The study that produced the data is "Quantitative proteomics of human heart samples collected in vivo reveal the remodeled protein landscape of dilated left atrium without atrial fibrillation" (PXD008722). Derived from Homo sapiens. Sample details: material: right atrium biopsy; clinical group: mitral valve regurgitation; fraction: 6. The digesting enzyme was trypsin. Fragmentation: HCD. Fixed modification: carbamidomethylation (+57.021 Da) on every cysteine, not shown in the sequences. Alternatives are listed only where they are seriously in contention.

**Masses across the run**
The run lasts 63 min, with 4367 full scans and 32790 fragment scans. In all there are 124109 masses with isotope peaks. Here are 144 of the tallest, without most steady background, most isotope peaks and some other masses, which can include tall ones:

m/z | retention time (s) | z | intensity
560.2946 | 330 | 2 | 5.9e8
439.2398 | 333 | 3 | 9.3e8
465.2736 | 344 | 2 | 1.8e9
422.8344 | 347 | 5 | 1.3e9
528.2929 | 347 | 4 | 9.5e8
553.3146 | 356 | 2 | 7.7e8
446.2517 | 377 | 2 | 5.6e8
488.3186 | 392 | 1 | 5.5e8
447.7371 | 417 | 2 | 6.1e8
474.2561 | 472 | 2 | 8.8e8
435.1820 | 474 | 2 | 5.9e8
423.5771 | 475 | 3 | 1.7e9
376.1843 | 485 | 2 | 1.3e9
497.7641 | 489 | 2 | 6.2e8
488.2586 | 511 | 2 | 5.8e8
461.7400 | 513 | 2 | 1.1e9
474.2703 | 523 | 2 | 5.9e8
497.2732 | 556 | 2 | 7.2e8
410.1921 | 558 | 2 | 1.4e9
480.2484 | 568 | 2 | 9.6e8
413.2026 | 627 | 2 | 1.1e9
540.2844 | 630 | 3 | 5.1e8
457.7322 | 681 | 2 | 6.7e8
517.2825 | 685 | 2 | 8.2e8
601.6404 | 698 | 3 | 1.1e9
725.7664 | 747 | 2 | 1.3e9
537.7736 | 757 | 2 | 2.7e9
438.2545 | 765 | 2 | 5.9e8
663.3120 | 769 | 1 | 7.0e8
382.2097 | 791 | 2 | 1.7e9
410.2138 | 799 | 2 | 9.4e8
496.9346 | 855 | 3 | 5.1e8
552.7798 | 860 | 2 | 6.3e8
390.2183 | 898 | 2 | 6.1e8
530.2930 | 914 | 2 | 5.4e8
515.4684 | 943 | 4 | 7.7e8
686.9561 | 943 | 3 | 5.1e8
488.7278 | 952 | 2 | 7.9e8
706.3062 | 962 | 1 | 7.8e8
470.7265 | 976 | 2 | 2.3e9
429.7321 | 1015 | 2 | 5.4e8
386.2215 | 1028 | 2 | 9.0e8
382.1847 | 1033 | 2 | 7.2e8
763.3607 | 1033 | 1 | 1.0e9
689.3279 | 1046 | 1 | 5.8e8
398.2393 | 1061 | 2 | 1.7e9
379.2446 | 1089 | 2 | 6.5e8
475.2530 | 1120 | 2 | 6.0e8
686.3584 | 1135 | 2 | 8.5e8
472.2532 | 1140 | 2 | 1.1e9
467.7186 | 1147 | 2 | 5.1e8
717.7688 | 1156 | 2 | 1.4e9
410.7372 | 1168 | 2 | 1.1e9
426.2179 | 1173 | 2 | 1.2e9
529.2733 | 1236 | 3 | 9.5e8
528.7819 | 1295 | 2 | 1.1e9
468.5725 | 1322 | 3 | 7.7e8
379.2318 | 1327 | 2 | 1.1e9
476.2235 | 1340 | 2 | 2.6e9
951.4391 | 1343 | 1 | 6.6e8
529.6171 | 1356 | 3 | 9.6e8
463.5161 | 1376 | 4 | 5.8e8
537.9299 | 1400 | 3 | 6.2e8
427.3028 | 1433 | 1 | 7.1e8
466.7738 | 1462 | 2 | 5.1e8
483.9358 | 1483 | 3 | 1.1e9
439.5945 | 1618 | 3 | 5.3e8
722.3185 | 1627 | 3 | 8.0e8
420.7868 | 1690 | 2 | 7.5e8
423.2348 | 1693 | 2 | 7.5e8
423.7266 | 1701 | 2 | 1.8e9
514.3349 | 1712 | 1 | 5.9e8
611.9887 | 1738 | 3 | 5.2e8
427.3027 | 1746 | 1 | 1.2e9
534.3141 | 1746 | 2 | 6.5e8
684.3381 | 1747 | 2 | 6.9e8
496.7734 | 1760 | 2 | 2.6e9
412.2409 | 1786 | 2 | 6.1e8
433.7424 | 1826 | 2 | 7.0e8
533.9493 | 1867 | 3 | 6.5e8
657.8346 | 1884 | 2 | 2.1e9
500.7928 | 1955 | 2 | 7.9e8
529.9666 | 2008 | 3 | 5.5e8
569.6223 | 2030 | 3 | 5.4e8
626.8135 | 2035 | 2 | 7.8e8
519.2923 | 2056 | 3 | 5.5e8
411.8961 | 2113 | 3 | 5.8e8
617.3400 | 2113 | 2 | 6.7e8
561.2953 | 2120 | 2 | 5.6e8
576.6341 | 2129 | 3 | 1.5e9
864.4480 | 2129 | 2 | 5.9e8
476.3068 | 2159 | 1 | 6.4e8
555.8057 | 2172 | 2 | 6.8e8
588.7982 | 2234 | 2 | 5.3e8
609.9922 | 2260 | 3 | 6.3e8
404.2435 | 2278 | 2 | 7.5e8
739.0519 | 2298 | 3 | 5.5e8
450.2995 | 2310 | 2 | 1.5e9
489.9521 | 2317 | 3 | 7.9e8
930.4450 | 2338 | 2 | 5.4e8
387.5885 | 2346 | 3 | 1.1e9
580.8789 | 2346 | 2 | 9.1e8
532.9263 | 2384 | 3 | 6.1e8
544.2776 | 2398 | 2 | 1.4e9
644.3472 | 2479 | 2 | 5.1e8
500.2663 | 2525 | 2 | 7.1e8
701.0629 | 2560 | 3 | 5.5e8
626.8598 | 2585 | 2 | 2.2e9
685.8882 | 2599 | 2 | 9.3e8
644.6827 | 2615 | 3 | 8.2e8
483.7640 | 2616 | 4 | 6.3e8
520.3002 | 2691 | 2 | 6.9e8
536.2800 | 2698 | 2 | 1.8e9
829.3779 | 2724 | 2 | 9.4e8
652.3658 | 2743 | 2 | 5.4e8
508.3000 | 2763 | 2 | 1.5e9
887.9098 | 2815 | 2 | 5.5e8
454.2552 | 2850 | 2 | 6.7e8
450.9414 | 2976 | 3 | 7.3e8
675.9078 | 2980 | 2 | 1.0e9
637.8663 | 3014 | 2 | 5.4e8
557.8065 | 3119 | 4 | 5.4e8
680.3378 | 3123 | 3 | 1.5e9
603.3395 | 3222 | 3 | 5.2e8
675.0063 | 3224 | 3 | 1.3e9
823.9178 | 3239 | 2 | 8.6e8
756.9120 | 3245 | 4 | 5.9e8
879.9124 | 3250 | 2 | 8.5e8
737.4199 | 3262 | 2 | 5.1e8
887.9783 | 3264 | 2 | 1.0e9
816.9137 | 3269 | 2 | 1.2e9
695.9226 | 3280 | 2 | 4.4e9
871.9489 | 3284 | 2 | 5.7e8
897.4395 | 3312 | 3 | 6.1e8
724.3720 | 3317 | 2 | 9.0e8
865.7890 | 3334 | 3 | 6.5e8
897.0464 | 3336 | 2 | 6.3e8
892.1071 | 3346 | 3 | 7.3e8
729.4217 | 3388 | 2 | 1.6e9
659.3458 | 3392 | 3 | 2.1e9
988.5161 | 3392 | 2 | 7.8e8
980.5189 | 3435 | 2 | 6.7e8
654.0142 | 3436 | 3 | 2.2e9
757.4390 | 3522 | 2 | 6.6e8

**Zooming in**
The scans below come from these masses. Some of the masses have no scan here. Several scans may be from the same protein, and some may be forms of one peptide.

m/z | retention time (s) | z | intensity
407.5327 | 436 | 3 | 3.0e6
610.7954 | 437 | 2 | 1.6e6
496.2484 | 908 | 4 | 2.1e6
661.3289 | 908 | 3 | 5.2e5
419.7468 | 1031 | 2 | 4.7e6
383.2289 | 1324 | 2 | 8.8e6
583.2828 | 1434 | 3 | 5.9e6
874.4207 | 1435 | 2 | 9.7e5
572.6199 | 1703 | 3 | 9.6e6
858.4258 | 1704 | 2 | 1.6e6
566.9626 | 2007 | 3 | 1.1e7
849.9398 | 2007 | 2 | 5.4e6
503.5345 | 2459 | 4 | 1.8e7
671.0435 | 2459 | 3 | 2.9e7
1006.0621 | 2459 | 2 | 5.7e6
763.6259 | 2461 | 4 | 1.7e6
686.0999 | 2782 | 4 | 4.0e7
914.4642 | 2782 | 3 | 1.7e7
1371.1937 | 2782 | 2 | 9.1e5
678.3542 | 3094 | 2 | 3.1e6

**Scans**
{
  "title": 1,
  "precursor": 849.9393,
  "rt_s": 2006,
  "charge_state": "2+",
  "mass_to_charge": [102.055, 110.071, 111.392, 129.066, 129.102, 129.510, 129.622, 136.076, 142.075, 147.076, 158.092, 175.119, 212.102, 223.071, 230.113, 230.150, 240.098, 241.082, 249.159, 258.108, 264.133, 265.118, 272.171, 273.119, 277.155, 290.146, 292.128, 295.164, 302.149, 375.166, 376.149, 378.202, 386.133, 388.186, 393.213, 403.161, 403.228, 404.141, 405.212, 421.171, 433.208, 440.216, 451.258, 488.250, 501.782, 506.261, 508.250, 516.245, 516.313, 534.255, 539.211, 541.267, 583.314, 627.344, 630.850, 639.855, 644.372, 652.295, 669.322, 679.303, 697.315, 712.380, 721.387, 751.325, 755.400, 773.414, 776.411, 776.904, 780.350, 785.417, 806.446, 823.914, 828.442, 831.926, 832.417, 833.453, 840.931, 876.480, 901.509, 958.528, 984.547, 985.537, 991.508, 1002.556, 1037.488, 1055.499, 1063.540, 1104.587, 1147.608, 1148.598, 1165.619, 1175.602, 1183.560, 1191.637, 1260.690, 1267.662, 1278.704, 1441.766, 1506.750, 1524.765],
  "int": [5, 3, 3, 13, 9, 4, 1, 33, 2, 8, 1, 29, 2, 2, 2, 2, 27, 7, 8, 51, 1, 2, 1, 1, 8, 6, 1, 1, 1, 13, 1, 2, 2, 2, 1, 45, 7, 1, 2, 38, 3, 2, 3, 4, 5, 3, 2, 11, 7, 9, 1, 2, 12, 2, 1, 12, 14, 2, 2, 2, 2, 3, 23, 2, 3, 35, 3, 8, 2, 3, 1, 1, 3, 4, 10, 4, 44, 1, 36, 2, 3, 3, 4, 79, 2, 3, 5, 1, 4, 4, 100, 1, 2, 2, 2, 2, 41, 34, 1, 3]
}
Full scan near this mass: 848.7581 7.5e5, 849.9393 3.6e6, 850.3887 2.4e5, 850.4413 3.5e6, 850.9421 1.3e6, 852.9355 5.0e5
Annotated peaks:
a1: 102.055
Y immonium: 136.076
y1-NH3: 158.092
y1: 175.119
a2: 230.113
int TK: 230.150
b2-H2O: 240.098
b2-NH3: 241.082
int YL-CO: 249.159
b2: 258.108
int QY-CO: 264.133
int YT: 265.118
y2-NH3: 273.119
int YL: 277.155
y2: 290.146
int QY: 292.128
y6-H2O²⁺: 378.202
int YTK: 393.213
b3-H2O: 403.161
y3: 403.228
b3-NH3: 404.141
int QYL: 405.212
b3: 421.171
int YLY: 440.216
y7²⁺: 451.258
y8²⁺: 501.782
a4: 506.261
b4-H2O: 516.245
y4: 516.313
b4: 534.255
int YLYT: 541.267
y9²⁺: 583.314
y5-NH3: 627.344
y10-H2O²⁺: 630.850
y10²⁺: 639.855
y5: 644.372
a5: 669.322
b5-H2O: 679.303
b5: 697.315
y11-H2O²⁺: 712.380
y11²⁺: 721.387
y6-H2O: 755.400
y6: 773.414
y12-H2O²⁺: 776.411
y12-NH3²⁺: 776.904
b6-H2O: 780.350
y12²⁺: 785.417
prec-H2O²⁺: 840.931
y7: 901.509
y8-H2O: 984.547
y8-NH3: 985.537
y8: 1002.556
b8-H2O: 1037.488
b8: 1055.499
y9-H2O: 1147.608
y9-NH3: 1148.598
y9: 1165.619
b9: 1183.560
y10-H2O: 1260.690
y10: 1278.704
y11: 1441.766
b12-H2O: 1506.750
b12: 1524.765
Possible sequences:
1. EQYLYTKEQLLDR (firm, 99%)
From: Mitochondrial inner membrane m-AAA protease component AFG3L2 (AFG3L2, Q9Y4W6)

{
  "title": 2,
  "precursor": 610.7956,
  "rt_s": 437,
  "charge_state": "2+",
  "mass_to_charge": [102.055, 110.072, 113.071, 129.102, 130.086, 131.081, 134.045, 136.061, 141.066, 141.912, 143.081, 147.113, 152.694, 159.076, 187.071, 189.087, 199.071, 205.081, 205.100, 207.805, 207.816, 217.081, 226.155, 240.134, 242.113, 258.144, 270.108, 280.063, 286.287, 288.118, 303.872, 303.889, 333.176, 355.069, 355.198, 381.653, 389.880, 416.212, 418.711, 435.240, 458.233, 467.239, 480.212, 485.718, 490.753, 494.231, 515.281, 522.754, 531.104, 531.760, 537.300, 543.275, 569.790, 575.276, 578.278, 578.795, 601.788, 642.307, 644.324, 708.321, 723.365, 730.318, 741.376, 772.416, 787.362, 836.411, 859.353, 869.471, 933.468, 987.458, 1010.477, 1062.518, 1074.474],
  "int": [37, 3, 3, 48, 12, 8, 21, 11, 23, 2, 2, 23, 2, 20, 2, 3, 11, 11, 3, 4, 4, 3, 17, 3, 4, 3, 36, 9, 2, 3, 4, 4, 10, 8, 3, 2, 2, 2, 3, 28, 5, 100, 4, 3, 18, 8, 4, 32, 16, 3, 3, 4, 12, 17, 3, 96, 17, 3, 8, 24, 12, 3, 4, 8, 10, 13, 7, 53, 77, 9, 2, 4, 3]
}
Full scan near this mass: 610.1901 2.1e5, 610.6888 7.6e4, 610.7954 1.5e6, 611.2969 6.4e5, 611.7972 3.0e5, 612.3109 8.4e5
Annotated peaks:
E immonium: 102.055
y1-H2O: 129.102
y1-NH3: 130.086
a2: 131.081
b2-H2O: 141.066
y1: 147.113
b2: 159.076
int GE: 187.071
int SE-CO: 189.087
int SE-H2O: 199.071
int SE: 217.081
int PK: 226.155
y2-H2O: 258.144
b3-H2O: 270.108
b3: 288.118
y3: 333.176
int EPK: 355.198
y4-CH4SO: 416.212
y7²⁺: 418.711
y8-CH4SO²⁺: 435.240
y8-H2O²⁺: 458.233
y8²⁺: 467.239
y4: 480.212
y5-CH4SO: 515.281
y9-H2O²⁺: 522.754
y9²⁺: 531.760
y10-CH4SO²⁺: 543.275
y10²⁺: 575.276
prec-CH4SO²⁺: 578.795
prec-H2O²⁺: 601.788
b6: 642.307
y6-CH4SO: 644.324
y6: 708.321
b7-H2O: 723.365
b7: 741.376
y7-CH4SO: 772.416
y7: 836.411
y8-CH4SO: 869.471
y8: 933.468
b10-CH4SO: 1010.477
y9: 1062.518
b10: 1074.474
Possible sequences:
1. ASEPKEVM(+15.99)GEK (firm, 99%)
From: Mitochondrial inner membrane m-AAA protease component AFG3L2 (AFG3L2, Q9Y4W6)

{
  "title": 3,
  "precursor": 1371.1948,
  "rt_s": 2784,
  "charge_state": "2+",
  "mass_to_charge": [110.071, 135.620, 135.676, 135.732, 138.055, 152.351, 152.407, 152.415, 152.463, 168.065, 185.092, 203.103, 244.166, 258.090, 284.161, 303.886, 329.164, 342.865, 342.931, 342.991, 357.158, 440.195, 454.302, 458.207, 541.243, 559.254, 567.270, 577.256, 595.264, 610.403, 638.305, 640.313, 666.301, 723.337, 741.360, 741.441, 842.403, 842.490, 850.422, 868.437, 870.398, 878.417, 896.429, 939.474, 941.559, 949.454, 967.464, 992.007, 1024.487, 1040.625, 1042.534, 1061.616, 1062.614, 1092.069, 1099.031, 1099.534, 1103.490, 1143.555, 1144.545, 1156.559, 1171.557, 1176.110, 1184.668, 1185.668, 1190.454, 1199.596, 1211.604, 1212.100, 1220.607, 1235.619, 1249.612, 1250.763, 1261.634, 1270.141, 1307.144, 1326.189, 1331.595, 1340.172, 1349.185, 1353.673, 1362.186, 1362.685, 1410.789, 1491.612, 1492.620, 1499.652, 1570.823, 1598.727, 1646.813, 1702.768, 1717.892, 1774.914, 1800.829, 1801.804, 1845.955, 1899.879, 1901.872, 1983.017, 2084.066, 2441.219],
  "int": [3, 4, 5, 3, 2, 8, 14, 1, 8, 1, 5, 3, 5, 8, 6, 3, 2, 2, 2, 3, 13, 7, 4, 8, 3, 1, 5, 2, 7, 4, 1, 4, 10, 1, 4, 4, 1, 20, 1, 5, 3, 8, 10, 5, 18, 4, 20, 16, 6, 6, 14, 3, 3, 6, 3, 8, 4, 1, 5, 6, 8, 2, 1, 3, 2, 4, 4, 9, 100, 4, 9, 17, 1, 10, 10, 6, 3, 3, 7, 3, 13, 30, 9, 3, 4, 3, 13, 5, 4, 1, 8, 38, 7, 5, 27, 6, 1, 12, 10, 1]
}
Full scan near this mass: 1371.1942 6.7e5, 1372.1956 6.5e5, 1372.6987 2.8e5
Annotated peaks:
H immonium: 110.071
b2-H2O: 185.092
b2: 203.103
y2: 244.166
int PC: 258.090
b3-H2O: 284.161
int VPC: 357.158
y4: 454.302
int TVPC: 458.207
b5-H2O: 541.243
b5: 559.254
int PCVTH: 595.264
y5: 610.403
b6-H2O: 640.313
b12²⁺: 666.301
b7-H2O: 741.360
y6: 741.441
y7: 842.490
a8: 868.437
b8-H2O: 878.417
b8: 896.429
a9: 939.474
y8: 941.559
b9-H2O: 949.454
b9: 967.464
y17²⁺: 992.007
b10: 1024.487
y9: 1040.625
y18²⁺: 1042.534
y19²⁺: 1092.069
a11: 1143.555
b20²⁺: 1144.545
b11: 1171.557
y21-H2O²⁺: 1211.604
y21-NH3²⁺: 1212.100
y21²⁺: 1220.607
b22²⁺: 1249.612
y11: 1250.763
y22-NH3²⁺: 1261.634
y22²⁺: 1270.141
b12: 1331.595
prec-H2O²⁺: 1362.186
prec-NH3²⁺: 1362.685
y12: 1410.789
b13: 1491.612
b13 13C: 1492.620
y13: 1570.823
y14: 1717.892
y15: 1774.914
b16: 1800.829
y16: 1845.955
b17: 1899.879
y17: 1983.017
y18: 2084.066
Possible sequences:
1. TTVPCVTHAGFCCPLVVTMRPIPK (firm, 99%)
From: D-glutamate cyclase, mitochondrial (DGLUCY, Q7Z3D6)

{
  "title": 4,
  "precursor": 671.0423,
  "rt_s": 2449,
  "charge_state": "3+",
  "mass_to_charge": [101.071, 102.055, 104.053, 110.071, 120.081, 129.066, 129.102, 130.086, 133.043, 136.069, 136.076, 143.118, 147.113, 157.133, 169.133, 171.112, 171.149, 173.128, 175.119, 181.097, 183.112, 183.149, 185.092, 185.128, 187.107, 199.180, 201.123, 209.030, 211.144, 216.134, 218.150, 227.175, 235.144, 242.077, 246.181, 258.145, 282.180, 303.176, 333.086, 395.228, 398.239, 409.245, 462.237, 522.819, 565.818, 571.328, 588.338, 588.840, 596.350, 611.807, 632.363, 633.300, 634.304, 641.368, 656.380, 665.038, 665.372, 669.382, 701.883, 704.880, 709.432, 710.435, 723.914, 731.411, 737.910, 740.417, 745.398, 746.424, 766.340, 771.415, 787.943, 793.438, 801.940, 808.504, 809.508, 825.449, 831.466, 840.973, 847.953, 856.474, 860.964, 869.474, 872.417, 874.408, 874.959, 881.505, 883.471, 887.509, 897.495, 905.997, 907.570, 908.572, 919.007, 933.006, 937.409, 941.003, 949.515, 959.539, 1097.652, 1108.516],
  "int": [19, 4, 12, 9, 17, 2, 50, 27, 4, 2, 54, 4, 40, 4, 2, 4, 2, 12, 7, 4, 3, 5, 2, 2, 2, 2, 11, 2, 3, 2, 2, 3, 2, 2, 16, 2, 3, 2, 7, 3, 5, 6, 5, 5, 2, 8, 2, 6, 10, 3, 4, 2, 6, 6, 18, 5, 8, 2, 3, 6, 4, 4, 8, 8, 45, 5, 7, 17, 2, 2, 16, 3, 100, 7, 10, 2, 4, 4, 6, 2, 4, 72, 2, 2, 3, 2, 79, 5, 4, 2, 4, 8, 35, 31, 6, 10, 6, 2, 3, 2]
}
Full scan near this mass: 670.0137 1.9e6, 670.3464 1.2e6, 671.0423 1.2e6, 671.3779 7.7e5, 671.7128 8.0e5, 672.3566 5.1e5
Annotated peaks:
Q immonium: 101.071
F immonium: 120.081
y1-H2O: 129.102
y1-NH3: 130.086
Y immonium: 136.076
int GL-CO: 143.118
y1: 147.113
int GL: 171.112
a2: 173.128
b2-H2O: 183.112
int SV: 187.107
b2: 201.123
y2: 246.181
b3-H2O: 282.180
y3: 409.245
int VAYQ: 462.237
b10²⁺: 571.328
b12²⁺: 656.380
prec-H2O³⁺: 665.038
prec-NH3³⁺: 665.372
y12²⁺: 704.880
b13²⁺: 737.910
b14²⁺: 801.940
y14-NH3²⁺: 847.953
y14²⁺: 856.474
b15-NH3²⁺: 874.959
b15²⁺: 883.471
y15-NH3²⁺: 897.495
y15²⁺: 905.997
b16²⁺: 933.006
y16-NH3²⁺: 941.003
y16²⁺: 949.515
Possible sequences:
1. ISVFRPGLRDVAYQYVK (firm, 99%)
From: Single-stranded DNA-binding protein, mitochondrial (SSBP1, Q04837)

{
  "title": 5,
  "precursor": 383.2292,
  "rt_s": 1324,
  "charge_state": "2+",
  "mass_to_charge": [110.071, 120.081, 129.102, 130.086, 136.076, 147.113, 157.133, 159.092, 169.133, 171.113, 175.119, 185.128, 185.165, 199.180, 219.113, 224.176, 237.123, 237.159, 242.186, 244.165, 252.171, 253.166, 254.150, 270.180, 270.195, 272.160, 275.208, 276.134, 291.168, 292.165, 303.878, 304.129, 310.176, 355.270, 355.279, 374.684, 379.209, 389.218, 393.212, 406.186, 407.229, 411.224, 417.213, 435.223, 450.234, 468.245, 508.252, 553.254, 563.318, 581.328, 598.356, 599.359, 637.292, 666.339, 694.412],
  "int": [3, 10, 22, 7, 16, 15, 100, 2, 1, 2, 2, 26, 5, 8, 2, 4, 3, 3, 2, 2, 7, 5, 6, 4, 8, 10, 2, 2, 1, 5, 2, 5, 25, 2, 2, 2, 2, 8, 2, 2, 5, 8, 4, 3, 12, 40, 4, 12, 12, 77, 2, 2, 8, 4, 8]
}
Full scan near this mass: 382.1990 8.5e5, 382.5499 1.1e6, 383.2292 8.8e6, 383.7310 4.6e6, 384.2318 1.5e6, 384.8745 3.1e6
Annotated peaks:
y1-H2O: 129.102
y1-NH3: 130.086
Y immonium: 136.076
y1: 147.113
a2: 157.133
int LG: 171.113
b2: 185.128
int LGT-H2O: 254.150
int LGT: 272.160
y5²⁺: 291.168
y2-H2O: 292.165
y2: 310.176
y3-H2O: 393.212
y3: 411.224
int LGTY: 435.223
y4-H2O: 450.234
y4: 468.245
y5-H2O: 563.318
y5: 581.328
y6: 694.412
Possible sequences:
1. ALLGTYK (firm, 99%)
From: Lipopolysaccharide-induced tumor necrosis factor-alpha factor (LITAF, Q99732)

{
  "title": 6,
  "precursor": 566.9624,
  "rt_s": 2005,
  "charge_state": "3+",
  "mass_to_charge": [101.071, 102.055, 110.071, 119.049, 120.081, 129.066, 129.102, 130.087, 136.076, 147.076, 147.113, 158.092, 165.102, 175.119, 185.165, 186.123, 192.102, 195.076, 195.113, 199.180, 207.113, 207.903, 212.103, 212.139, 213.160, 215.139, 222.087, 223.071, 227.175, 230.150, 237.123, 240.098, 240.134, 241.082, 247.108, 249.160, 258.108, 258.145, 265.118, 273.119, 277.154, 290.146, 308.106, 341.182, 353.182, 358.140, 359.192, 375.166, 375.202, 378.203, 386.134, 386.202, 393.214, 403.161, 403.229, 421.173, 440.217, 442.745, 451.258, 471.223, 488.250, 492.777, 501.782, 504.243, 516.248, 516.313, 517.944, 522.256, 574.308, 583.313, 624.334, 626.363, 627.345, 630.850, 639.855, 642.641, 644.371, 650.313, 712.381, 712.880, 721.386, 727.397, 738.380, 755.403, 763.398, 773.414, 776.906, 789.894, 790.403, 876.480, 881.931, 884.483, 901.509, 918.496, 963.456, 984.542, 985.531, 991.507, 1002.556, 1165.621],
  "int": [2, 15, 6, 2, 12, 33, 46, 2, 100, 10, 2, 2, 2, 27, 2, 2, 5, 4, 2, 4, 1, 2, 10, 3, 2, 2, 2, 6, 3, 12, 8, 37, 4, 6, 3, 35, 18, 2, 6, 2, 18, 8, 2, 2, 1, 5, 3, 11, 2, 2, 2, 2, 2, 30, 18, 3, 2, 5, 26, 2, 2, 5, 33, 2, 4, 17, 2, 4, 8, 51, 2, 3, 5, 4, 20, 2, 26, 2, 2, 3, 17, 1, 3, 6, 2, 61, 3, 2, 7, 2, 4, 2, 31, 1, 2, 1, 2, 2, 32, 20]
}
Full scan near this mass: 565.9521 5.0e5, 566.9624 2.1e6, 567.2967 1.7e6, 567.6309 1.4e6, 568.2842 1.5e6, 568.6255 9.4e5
The same neutral mass as scan 1, at another charge and at about the same time. Shared peaks include scan 1's y7, y7²⁺, y8, y8²⁺, y9, y9²⁺, y10²⁺ and y11²⁺.
Annotated peaks:
Q immonium: 101.071
a1: 102.055
Y immonium: 136.076
y1-NH3: 158.092
y1: 175.119
int LL-CO: 199.180
int TK-H2O: 212.139
int LL: 227.175
int TK: 230.150
int YT-CO: 237.123
b2-H2O: 240.098
int KE-H2O: 240.134
b2-NH3: 241.082
int YT-H2O: 247.108
int YL-CO: 249.160
b2: 258.108
int KE: 258.145
int YT: 265.118
y2-NH3: 273.119
int YL: 277.154
y2: 290.146
int TKE-H2O: 341.182
int TKE: 359.192
int YTK-H2O: 375.202
y6-H2O²⁺: 378.203
y3-NH3: 386.202
int YTK: 393.214
b3-H2O: 403.161
y3: 403.229
b3: 421.173
int YLY: 440.217
y7-NH3²⁺: 442.745
y7²⁺: 451.258
y8-H2O²⁺: 492.777
y8²⁺: 501.782
b4-H2O: 516.248
y4: 516.313
int YTKE: 522.256
y9-H2O²⁺: 574.308
y9²⁺: 583.313
y5-H2O: 626.363
y5-NH3: 627.345
y10-H2O²⁺: 630.850
y10²⁺: 639.855
y5: 644.371
y11-H2O²⁺: 712.381
y11-NH3²⁺: 712.880
y11²⁺: 721.386
y6-H2O: 755.403
y6: 773.414
y12-NH3²⁺: 776.906
y7-NH3: 884.483
y7: 901.509
y8-H2O: 984.542
y8-NH3: 985.531
y8: 1002.556
y9: 1165.621
Possible sequences:
1. EQYLYTKEQLLDR (firm, 99%)
From: Mitochondrial inner membrane m-AAA protease component AFG3L2 (AFG3L2, Q9Y4W6)

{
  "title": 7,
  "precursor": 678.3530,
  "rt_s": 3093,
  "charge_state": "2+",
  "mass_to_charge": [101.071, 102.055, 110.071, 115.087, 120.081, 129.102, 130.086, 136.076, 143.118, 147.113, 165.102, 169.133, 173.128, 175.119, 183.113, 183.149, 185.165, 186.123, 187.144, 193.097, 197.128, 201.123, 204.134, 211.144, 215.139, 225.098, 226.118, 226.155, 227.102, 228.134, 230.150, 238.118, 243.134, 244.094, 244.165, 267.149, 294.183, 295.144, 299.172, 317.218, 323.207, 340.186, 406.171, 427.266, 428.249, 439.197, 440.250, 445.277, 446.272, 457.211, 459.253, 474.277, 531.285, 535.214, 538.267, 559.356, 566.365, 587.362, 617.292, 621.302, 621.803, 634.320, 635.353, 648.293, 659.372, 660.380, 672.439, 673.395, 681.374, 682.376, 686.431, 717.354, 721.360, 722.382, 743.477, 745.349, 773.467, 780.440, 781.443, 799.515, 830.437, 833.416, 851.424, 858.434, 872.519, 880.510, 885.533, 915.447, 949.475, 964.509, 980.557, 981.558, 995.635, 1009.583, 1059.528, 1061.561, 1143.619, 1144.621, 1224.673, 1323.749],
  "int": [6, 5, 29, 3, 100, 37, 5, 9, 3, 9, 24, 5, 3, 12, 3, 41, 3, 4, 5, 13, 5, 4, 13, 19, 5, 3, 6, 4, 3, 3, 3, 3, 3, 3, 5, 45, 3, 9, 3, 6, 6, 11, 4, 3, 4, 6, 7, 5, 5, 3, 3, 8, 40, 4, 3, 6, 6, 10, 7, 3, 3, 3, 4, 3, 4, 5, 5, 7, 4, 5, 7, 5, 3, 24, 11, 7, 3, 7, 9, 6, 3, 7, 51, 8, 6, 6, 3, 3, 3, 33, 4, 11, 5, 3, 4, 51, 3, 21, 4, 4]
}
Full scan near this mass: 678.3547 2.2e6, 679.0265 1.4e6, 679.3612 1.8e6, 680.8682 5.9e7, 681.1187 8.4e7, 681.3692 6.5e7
Annotated peaks:
Q immonium: 101.071
E immonium: 102.055
F immonium: 120.081
y1-H2O: 129.102
y1-NH3: 130.086
y1: 147.113
int PL-CO: 183.149
y2-H2O: 186.123
y2: 204.134
int PL: 211.144
int LE-CO: 215.139
int LE: 243.134
a2: 267.149
b2: 295.144
int QIG: 299.172
y3: 317.218
int PLE: 340.186
int SW(+3.99)Q: 406.171
y4-H2O: 427.266
y4-NH3: 428.249
y4: 445.277
y9²⁺: 531.285
int ESW(+3.99)Q: 535.214
int PLESW(+3.99): 617.292
b5: 634.320
y5: 635.353
b6: 721.360
y6: 722.382
int PLESW(+3.99)Q: 745.349
y7-H2O: 833.416
y7: 851.424
y8: 964.509
y9: 1061.561
Possible sequences:
1. FFPLESW(+3.99)QIGK (good, 90%)
From: D-dopachrome decarboxylase (DDT, P30046)

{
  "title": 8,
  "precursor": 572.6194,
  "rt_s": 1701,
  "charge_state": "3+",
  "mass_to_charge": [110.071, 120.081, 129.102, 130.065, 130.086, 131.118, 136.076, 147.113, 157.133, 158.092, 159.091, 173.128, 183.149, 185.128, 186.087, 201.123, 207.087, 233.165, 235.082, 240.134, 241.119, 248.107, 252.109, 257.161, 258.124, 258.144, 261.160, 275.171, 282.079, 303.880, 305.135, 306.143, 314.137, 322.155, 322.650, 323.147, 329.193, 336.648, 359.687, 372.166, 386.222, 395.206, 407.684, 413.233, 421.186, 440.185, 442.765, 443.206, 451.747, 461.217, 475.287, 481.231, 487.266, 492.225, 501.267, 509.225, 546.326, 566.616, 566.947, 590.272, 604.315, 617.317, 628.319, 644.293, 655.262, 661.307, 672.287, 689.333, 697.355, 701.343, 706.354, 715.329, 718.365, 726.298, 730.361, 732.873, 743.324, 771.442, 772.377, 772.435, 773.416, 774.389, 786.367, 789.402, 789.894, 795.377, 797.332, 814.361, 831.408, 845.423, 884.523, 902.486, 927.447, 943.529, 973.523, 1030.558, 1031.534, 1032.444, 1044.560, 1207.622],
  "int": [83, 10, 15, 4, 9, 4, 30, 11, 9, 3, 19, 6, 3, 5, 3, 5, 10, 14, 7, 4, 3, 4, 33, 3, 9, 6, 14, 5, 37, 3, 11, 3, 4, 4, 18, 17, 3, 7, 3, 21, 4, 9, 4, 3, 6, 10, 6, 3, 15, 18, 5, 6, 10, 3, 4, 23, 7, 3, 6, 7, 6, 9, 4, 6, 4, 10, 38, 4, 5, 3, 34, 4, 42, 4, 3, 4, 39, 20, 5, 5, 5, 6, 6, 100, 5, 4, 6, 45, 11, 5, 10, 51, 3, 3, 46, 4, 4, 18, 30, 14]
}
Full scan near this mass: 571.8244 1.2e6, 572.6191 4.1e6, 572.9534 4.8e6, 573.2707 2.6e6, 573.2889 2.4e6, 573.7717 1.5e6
Annotated peaks:
H immonium: 110.071
y1-H2O: 129.102
y1-NH3: 130.086
Y immonium: 136.076
y1: 147.113
int AL-CO: 157.133
int NA-CO: 158.092
W immonium: 159.091
int AL: 185.128
int NA: 186.087
b2-NH3: 235.082
b2: 252.109
int AW: 258.124
b3-H2O: 305.135
int YAA: 306.143
b3: 323.147
int ATR: 329.193
b5²⁺: 336.648
y6²⁺: 359.687
b6²⁺: 372.166
y7²⁺: 395.206
b7²⁺: 407.684
int AWY: 421.186
y4-H2O: 443.206
y8²⁺: 451.747
y4: 461.217
a4: 481.231
y9²⁺: 487.266
int AWYA: 492.225
b4: 509.225
prec-H2O³⁺: 566.616
prec-NH3³⁺: 566.947
y11²⁺: 604.315
y5: 617.317
b11²⁺: 628.319
a5: 644.293
b5-NH3: 655.262
b5: 672.287
y12²⁺: 697.355
y6-NH3: 701.343
a6: 715.329
y6: 718.365
b6-NH3: 726.298
y13²⁺: 732.873
b6: 743.324
y7-NH3: 772.377
a7: 786.367
y7: 789.402
y14²⁺: 789.894
b7-NH3: 797.332
b7: 814.361
y8: 902.486
b8: 927.447
y9: 973.523
y10: 1044.560
y11: 1207.622
Possible sequences:
1. HNAWYAALATRPGCK (firm, 99%)
From: Probable D-lactate dehydrogenase, mitochondrial (LDHD, Q86WU2)

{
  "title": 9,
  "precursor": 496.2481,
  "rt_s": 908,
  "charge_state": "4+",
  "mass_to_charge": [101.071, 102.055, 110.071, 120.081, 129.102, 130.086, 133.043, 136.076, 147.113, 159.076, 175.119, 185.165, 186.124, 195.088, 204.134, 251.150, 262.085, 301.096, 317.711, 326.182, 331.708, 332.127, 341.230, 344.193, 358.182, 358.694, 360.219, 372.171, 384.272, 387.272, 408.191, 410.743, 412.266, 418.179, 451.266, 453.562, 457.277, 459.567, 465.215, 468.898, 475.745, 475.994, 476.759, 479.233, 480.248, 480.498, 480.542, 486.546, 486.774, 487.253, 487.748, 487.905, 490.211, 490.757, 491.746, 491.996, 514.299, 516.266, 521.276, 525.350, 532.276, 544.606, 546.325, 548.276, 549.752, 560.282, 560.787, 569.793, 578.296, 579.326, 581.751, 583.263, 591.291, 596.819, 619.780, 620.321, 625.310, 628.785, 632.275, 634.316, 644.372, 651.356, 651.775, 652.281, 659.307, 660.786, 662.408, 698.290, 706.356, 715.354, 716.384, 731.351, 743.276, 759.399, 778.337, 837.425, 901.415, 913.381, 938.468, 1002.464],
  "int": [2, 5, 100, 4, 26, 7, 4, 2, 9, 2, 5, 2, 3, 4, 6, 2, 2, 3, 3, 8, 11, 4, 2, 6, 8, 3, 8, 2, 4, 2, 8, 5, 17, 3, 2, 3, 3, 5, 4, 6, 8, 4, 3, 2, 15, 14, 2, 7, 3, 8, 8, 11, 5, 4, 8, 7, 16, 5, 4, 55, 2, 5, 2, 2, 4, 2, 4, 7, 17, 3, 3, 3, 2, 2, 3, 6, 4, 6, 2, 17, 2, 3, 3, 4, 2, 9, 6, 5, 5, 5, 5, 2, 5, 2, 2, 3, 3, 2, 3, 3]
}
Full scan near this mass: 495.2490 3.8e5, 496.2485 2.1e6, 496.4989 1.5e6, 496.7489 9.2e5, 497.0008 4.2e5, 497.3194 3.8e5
Annotated peaks:
E immonium: 102.055
H immonium: 110.071
y1-H2O: 129.102
y1-NH3: 130.086
C(cam) immonium: 133.043
y1: 147.113
int GT: 159.076
y2-H2O: 186.124
int HG: 195.088
y2: 204.134
int LH: 251.150
int TC: 262.085
y7-CH4SO²⁺: 326.182
b6²⁺: 331.708
b3: 341.230
y4-CH4SO: 344.193
y7²⁺: 358.182
b7²⁺: 360.219
a4: 384.272
y4: 408.191
b8²⁺: 410.743
b4: 412.266
y5-CH4SO: 457.277
b13³⁺: 468.898
prec-CH4SO⁴⁺: 480.248
prec-CH4SO⁴⁺ 13C: 480.498
y14³⁺: 486.546
b14³⁺: 487.905
b9²⁺: 490.757
prec-H2O⁴⁺: 491.746
prec-NH3⁴⁺: 491.996
y6-CH4SO: 514.299
y5: 521.276
b5: 525.350
b10-H2O²⁺: 532.276
b16³⁺: 544.606
y11-CH4SO²⁺: 549.752
b11-H2O²⁺: 560.787
b11²⁺: 569.793
y6: 578.296
y11²⁺: 581.751
b12-H2O²⁺: 625.310
y13-CH4SO²⁺: 628.785
y12²⁺: 632.275
b12²⁺: 634.316
y7-CH4SO: 651.356
y13-H2O²⁺: 651.775
y13-H2O²⁺ 13C: 652.281
y13²⁺: 660.786
b6: 662.408
y7: 715.354
b14²⁺: 731.351
y9-CH4SO: 837.425
y9: 901.415
y10-CH4SO: 938.468
y10: 1002.464
Possible sequences:
1. RALALHGTCTGEHGIGM(+15.99)GK (firm, 99%)
From: Probable D-lactate dehydrogenase, mitochondrial (LDHD, Q86WU2)

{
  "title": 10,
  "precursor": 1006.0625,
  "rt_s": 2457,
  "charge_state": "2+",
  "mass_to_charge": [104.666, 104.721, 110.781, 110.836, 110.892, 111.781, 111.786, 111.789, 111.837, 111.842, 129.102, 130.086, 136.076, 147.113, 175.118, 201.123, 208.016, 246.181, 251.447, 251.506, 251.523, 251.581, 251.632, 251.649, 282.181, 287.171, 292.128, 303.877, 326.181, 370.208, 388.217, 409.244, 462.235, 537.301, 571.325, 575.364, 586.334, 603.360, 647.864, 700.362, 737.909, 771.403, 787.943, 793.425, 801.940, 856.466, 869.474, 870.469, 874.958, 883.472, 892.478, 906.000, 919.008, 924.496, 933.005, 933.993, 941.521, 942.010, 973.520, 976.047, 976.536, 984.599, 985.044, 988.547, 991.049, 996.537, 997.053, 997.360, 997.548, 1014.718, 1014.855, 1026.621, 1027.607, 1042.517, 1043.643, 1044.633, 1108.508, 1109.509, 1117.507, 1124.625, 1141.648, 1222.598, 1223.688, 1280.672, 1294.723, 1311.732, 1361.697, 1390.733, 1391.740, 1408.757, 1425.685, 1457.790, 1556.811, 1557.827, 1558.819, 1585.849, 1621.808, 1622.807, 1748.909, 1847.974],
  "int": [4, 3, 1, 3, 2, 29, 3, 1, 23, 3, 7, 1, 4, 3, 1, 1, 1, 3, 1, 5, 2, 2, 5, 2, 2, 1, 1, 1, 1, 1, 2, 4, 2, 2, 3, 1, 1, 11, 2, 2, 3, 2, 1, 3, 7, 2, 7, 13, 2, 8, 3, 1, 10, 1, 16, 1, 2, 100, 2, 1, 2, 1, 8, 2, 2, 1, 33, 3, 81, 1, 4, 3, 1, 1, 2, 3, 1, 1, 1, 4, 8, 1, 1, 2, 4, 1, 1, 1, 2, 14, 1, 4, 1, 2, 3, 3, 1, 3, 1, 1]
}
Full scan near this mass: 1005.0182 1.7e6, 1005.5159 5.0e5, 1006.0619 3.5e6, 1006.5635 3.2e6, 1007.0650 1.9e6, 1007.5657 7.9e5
Same neutral mass as scan 4, in a different charge state and at about the same time. The peaks in common include scan 4's b14²⁺, b15²⁺, b16²⁺, y1, y2, y3, y14²⁺ and y15²⁺.
Annotated peaks:
y1-H2O: 129.102
y1-NH3: 130.086
Y immonium: 136.076
y1: 147.113
b2: 201.123
y2: 246.181
b3-H2O: 282.181
int YQ: 292.128
y3: 409.244
int VAYQ: 462.235
y4: 537.301
b10²⁺: 571.325
a5: 575.364
b5-NH3: 586.334
b5: 603.360
b12-NH3²⁺: 647.864
y5: 700.362
b13²⁺: 737.909
y6: 771.403
b14-NH3²⁺: 793.425
b14²⁺: 801.940
y14²⁺: 856.466
y7: 870.469
b15-NH3²⁺: 874.958
b15²⁺: 883.472
y15²⁺: 906.000
b16-NH3²⁺: 924.496
b16²⁺: 933.005
prec-H2O²⁺: 997.053
prec-NH3²⁺: 997.548
b9: 1026.621
b10-NH3: 1124.625
b10: 1141.648
b11-NH3: 1223.688
b12-NH3: 1294.723
y12-H2O: 1390.733
y12-NH3: 1391.740
y12: 1408.757
b13-NH3: 1457.790
b14-NH3: 1585.849
b15-NH3: 1748.909
b16-NH3: 1847.974
Possible sequences:
1. ISVFRPGLRDVAYQYVK (firm, 99%)
From: Single-stranded DNA-binding protein, mitochondrial (SSBP1, Q04837)

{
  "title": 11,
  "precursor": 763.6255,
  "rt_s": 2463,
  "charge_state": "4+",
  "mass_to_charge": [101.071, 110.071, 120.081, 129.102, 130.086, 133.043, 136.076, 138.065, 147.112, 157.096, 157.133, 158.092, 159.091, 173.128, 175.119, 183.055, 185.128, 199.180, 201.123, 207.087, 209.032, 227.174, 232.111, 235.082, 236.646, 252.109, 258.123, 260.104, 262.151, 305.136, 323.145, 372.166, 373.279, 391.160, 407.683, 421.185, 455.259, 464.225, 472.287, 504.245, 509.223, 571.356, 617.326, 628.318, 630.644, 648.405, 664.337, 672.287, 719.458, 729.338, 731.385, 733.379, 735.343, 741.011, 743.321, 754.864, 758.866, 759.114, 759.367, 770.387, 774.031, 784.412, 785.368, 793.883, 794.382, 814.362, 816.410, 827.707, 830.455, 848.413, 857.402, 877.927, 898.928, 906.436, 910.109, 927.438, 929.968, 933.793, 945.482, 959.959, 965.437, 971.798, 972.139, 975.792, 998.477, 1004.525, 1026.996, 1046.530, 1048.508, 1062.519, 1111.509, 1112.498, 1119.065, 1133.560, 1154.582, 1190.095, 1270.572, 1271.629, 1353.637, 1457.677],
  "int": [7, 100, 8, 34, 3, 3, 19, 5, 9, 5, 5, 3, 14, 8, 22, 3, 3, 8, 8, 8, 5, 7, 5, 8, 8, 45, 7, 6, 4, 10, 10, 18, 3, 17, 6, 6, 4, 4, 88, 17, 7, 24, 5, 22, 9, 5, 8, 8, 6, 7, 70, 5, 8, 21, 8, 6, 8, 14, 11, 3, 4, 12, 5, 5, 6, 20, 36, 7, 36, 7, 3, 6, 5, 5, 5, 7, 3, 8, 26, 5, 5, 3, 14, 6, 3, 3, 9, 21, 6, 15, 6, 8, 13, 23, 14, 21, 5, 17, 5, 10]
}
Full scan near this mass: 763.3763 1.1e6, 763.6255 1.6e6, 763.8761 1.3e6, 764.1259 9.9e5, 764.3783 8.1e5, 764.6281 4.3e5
Annotated peaks:
H immonium: 110.071
C(cam) immonium: 133.043
Y immonium: 136.076
int AL-CO: 157.133
y1-NH3: 158.092
W immonium: 159.091
int IS-CO: 173.128
y1: 175.119
int AL: 185.128
int IS: 201.123
int VC-CO: 232.111
b2-NH3: 235.082
y4²⁺: 236.646
b2: 252.109
int AW: 258.123
int VC: 260.104
y2: 262.151
b3-H2O: 305.136
b3: 323.145
b6²⁺: 372.166
b7²⁺: 407.683
int AWY: 421.185
y4-NH3: 455.259
b8²⁺: 464.225
y4: 472.287
b4: 509.223
y5: 571.356
b11²⁺: 628.318
b5: 672.287
y6: 731.385
b20³⁺: 741.011
b6: 743.321
prec-H2O⁴⁺: 758.866
prec-NH3⁴⁺: 759.114
prec-NH3⁴⁺ 13C: 759.367
b21³⁺: 774.031
b14²⁺: 785.368
b7: 814.362
y7: 830.455
b16²⁺: 877.927
y24³⁺: 910.109
b8: 927.438
y25³⁺: 933.793
y8: 945.482
y26³⁺: 971.798
y26³⁺ 13C: 972.139
b9: 998.477
y18²⁺: 1026.996
y9: 1046.530
y19²⁺: 1062.519
y20²⁺: 1119.065
y10: 1133.560
y21²⁺: 1154.582
y22²⁺: 1190.095
y23²⁺: 1271.629
y12: 1353.637
Possible sequences:
1. HNAWYAALATRPGCKGYSTDVCVPISR picked at isotope +1 (firm, 99%)
From: Probable D-lactate dehydrogenase, mitochondrial (LDHD, Q86WU2)

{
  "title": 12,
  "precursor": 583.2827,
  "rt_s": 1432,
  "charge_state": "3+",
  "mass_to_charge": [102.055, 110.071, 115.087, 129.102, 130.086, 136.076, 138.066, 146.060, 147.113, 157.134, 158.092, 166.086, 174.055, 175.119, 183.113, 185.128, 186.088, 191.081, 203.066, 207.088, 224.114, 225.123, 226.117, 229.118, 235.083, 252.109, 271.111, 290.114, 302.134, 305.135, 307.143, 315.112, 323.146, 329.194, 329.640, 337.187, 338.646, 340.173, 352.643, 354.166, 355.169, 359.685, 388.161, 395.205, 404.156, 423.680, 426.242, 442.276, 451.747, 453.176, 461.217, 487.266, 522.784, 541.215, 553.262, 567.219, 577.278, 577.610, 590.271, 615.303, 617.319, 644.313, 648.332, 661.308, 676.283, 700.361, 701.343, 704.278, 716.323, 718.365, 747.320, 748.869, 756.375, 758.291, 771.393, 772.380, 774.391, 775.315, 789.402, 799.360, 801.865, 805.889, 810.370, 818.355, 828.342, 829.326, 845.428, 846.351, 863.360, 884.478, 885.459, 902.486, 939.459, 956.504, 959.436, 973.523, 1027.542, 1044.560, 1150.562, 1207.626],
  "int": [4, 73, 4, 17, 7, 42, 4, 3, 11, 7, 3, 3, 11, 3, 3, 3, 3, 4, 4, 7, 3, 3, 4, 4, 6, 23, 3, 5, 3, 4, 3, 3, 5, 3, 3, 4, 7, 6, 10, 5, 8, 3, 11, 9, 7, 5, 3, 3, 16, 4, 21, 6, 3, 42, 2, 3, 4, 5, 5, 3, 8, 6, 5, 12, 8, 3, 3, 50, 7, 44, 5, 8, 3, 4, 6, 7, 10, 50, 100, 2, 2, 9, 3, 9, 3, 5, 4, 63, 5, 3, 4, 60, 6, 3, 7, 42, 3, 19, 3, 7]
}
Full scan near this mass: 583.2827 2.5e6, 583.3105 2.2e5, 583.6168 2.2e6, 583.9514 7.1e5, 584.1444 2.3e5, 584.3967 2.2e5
Compared with scan 8, the neutral mass is about 31.99 Da heavier. The peaks in common include that scan's y7, y7²⁺, y8, y8²⁺, y9, y9²⁺, y10 and y11. Moved by the same mass, divided by the ion's charge: that scan's b4 to 541.215, b5 to 704.278, b5²⁺ to 352.643, b6 to 775.315, b6²⁺ to 388.161.
Annotated peaks:
H immonium: 110.071
y1-H2O: 129.102
y1-NH3: 130.086
Y immonium: 136.076
y1: 147.113
int AL-CO: 157.134
int NA-CO: 158.092
int AL: 185.128
int NA: 186.088
a2: 224.114
b2-NH3: 235.083
b2: 252.109
b4²⁺: 271.111
y2-NH3: 290.114
b3-H2O: 305.135
y2: 307.143
int PGC: 315.112
b3: 323.146
int ATR: 329.194
b5²⁺: 352.643
y6²⁺: 359.685
b6²⁺: 388.161
y7²⁺: 395.205
int NAW(+31.99): 404.156
b7²⁺: 423.680
int ATRP: 426.242
int LATR: 442.276
y8²⁺: 451.747
int AW(+31.99)Y: 453.176
y4: 461.217
y9²⁺: 487.266
y10²⁺: 522.784
b4: 541.215
int NAW(+31.99)Y: 567.219
prec-H2O³⁺: 577.278
prec-NH3³⁺: 577.610
y5: 617.319
b11²⁺: 644.313
a5: 676.283
y6-H2O: 700.361
y6-NH3: 701.343
b5: 704.278
y6: 718.365
a6: 747.320
y13²⁺: 748.869
b6-NH3: 758.291
y7-H2O: 771.393
y7-NH3: 772.380
b6: 775.315
y7: 789.402
y14²⁺: 805.889
a7: 818.355
b7-H2O: 828.342
b7-NH3: 829.326
b7: 846.351
y8-H2O: 884.478
y8-NH3: 885.459
y8: 902.486
y9-NH3: 956.504
b8: 959.436
y9: 973.523
y10-NH3: 1027.542
y10: 1044.560
y11: 1207.626
Possible sequences:
1. HNAW(+31.99)YAALATRPGCK (good, 90%)
From: Probable D-lactate dehydrogenase, mitochondrial (LDHD, Q86WU2)

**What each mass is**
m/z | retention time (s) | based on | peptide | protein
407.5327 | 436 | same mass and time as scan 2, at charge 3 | ASEPKEVM(+15.99)GEK | AFG3L2
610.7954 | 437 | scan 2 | ASEPKEVM(+15.99)GEK | AFG3L2
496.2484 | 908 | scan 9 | RALALHGTCTGEHGIGM(+15.99)GK | LDHD
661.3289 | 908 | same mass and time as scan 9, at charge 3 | RALALHGTCTGEHGIGM(+15.99)GK | LDHD
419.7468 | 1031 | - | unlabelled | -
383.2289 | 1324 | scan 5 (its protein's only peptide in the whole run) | ALLGTYK | LITAF (rests on one peptide)
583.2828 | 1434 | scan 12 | HNAW(+31.99)YAALATRPGCK | LDHD
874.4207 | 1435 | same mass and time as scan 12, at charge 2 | HNAW(+31.99)YAALATRPGCK | LDHD
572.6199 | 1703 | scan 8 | HNAWYAALATRPGCK | LDHD
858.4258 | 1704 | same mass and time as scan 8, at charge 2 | HNAWYAALATRPGCK | LDHD
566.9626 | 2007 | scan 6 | EQYLYTKEQLLDR | AFG3L2
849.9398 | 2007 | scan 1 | EQYLYTKEQLLDR | AFG3L2
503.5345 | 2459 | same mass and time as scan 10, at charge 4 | ISVFRPGLRDVAYQYVK | SSBP1
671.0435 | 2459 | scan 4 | ISVFRPGLRDVAYQYVK | SSBP1
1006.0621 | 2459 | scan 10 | ISVFRPGLRDVAYQYVK | SSBP1
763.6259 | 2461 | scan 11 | HNAWYAALATRPGCKGYSTDVCVPISR picked at isotope +1 | LDHD
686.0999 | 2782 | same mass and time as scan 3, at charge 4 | TTVPCVTHAGFCCPLVVTMRPIPK | DGLUCY
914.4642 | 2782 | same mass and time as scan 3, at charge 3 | TTVPCVTHAGFCCPLVVTMRPIPK | DGLUCY
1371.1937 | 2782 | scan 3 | TTVPCVTHAGFCCPLVVTMRPIPK | DGLUCY
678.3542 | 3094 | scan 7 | FFPLESW(+3.99)QIGK | DDT

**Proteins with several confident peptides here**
- Scans 1, 2 and 6: 2 peptides of Mitochondrial inner membrane m-AAA protease component AFG3L2 (AFG3L2, Q9Y4W6). These scans cover residues 86-96 and 612-624 of its 797 residues.
- Scans 8, 9, 11 and 12: 3 peptides of Probable D-lactate dehydrogenase, mitochondrial (LDHD, Q86WU2). These scans cover residues 371-397 and 454-472 of its 507 residues.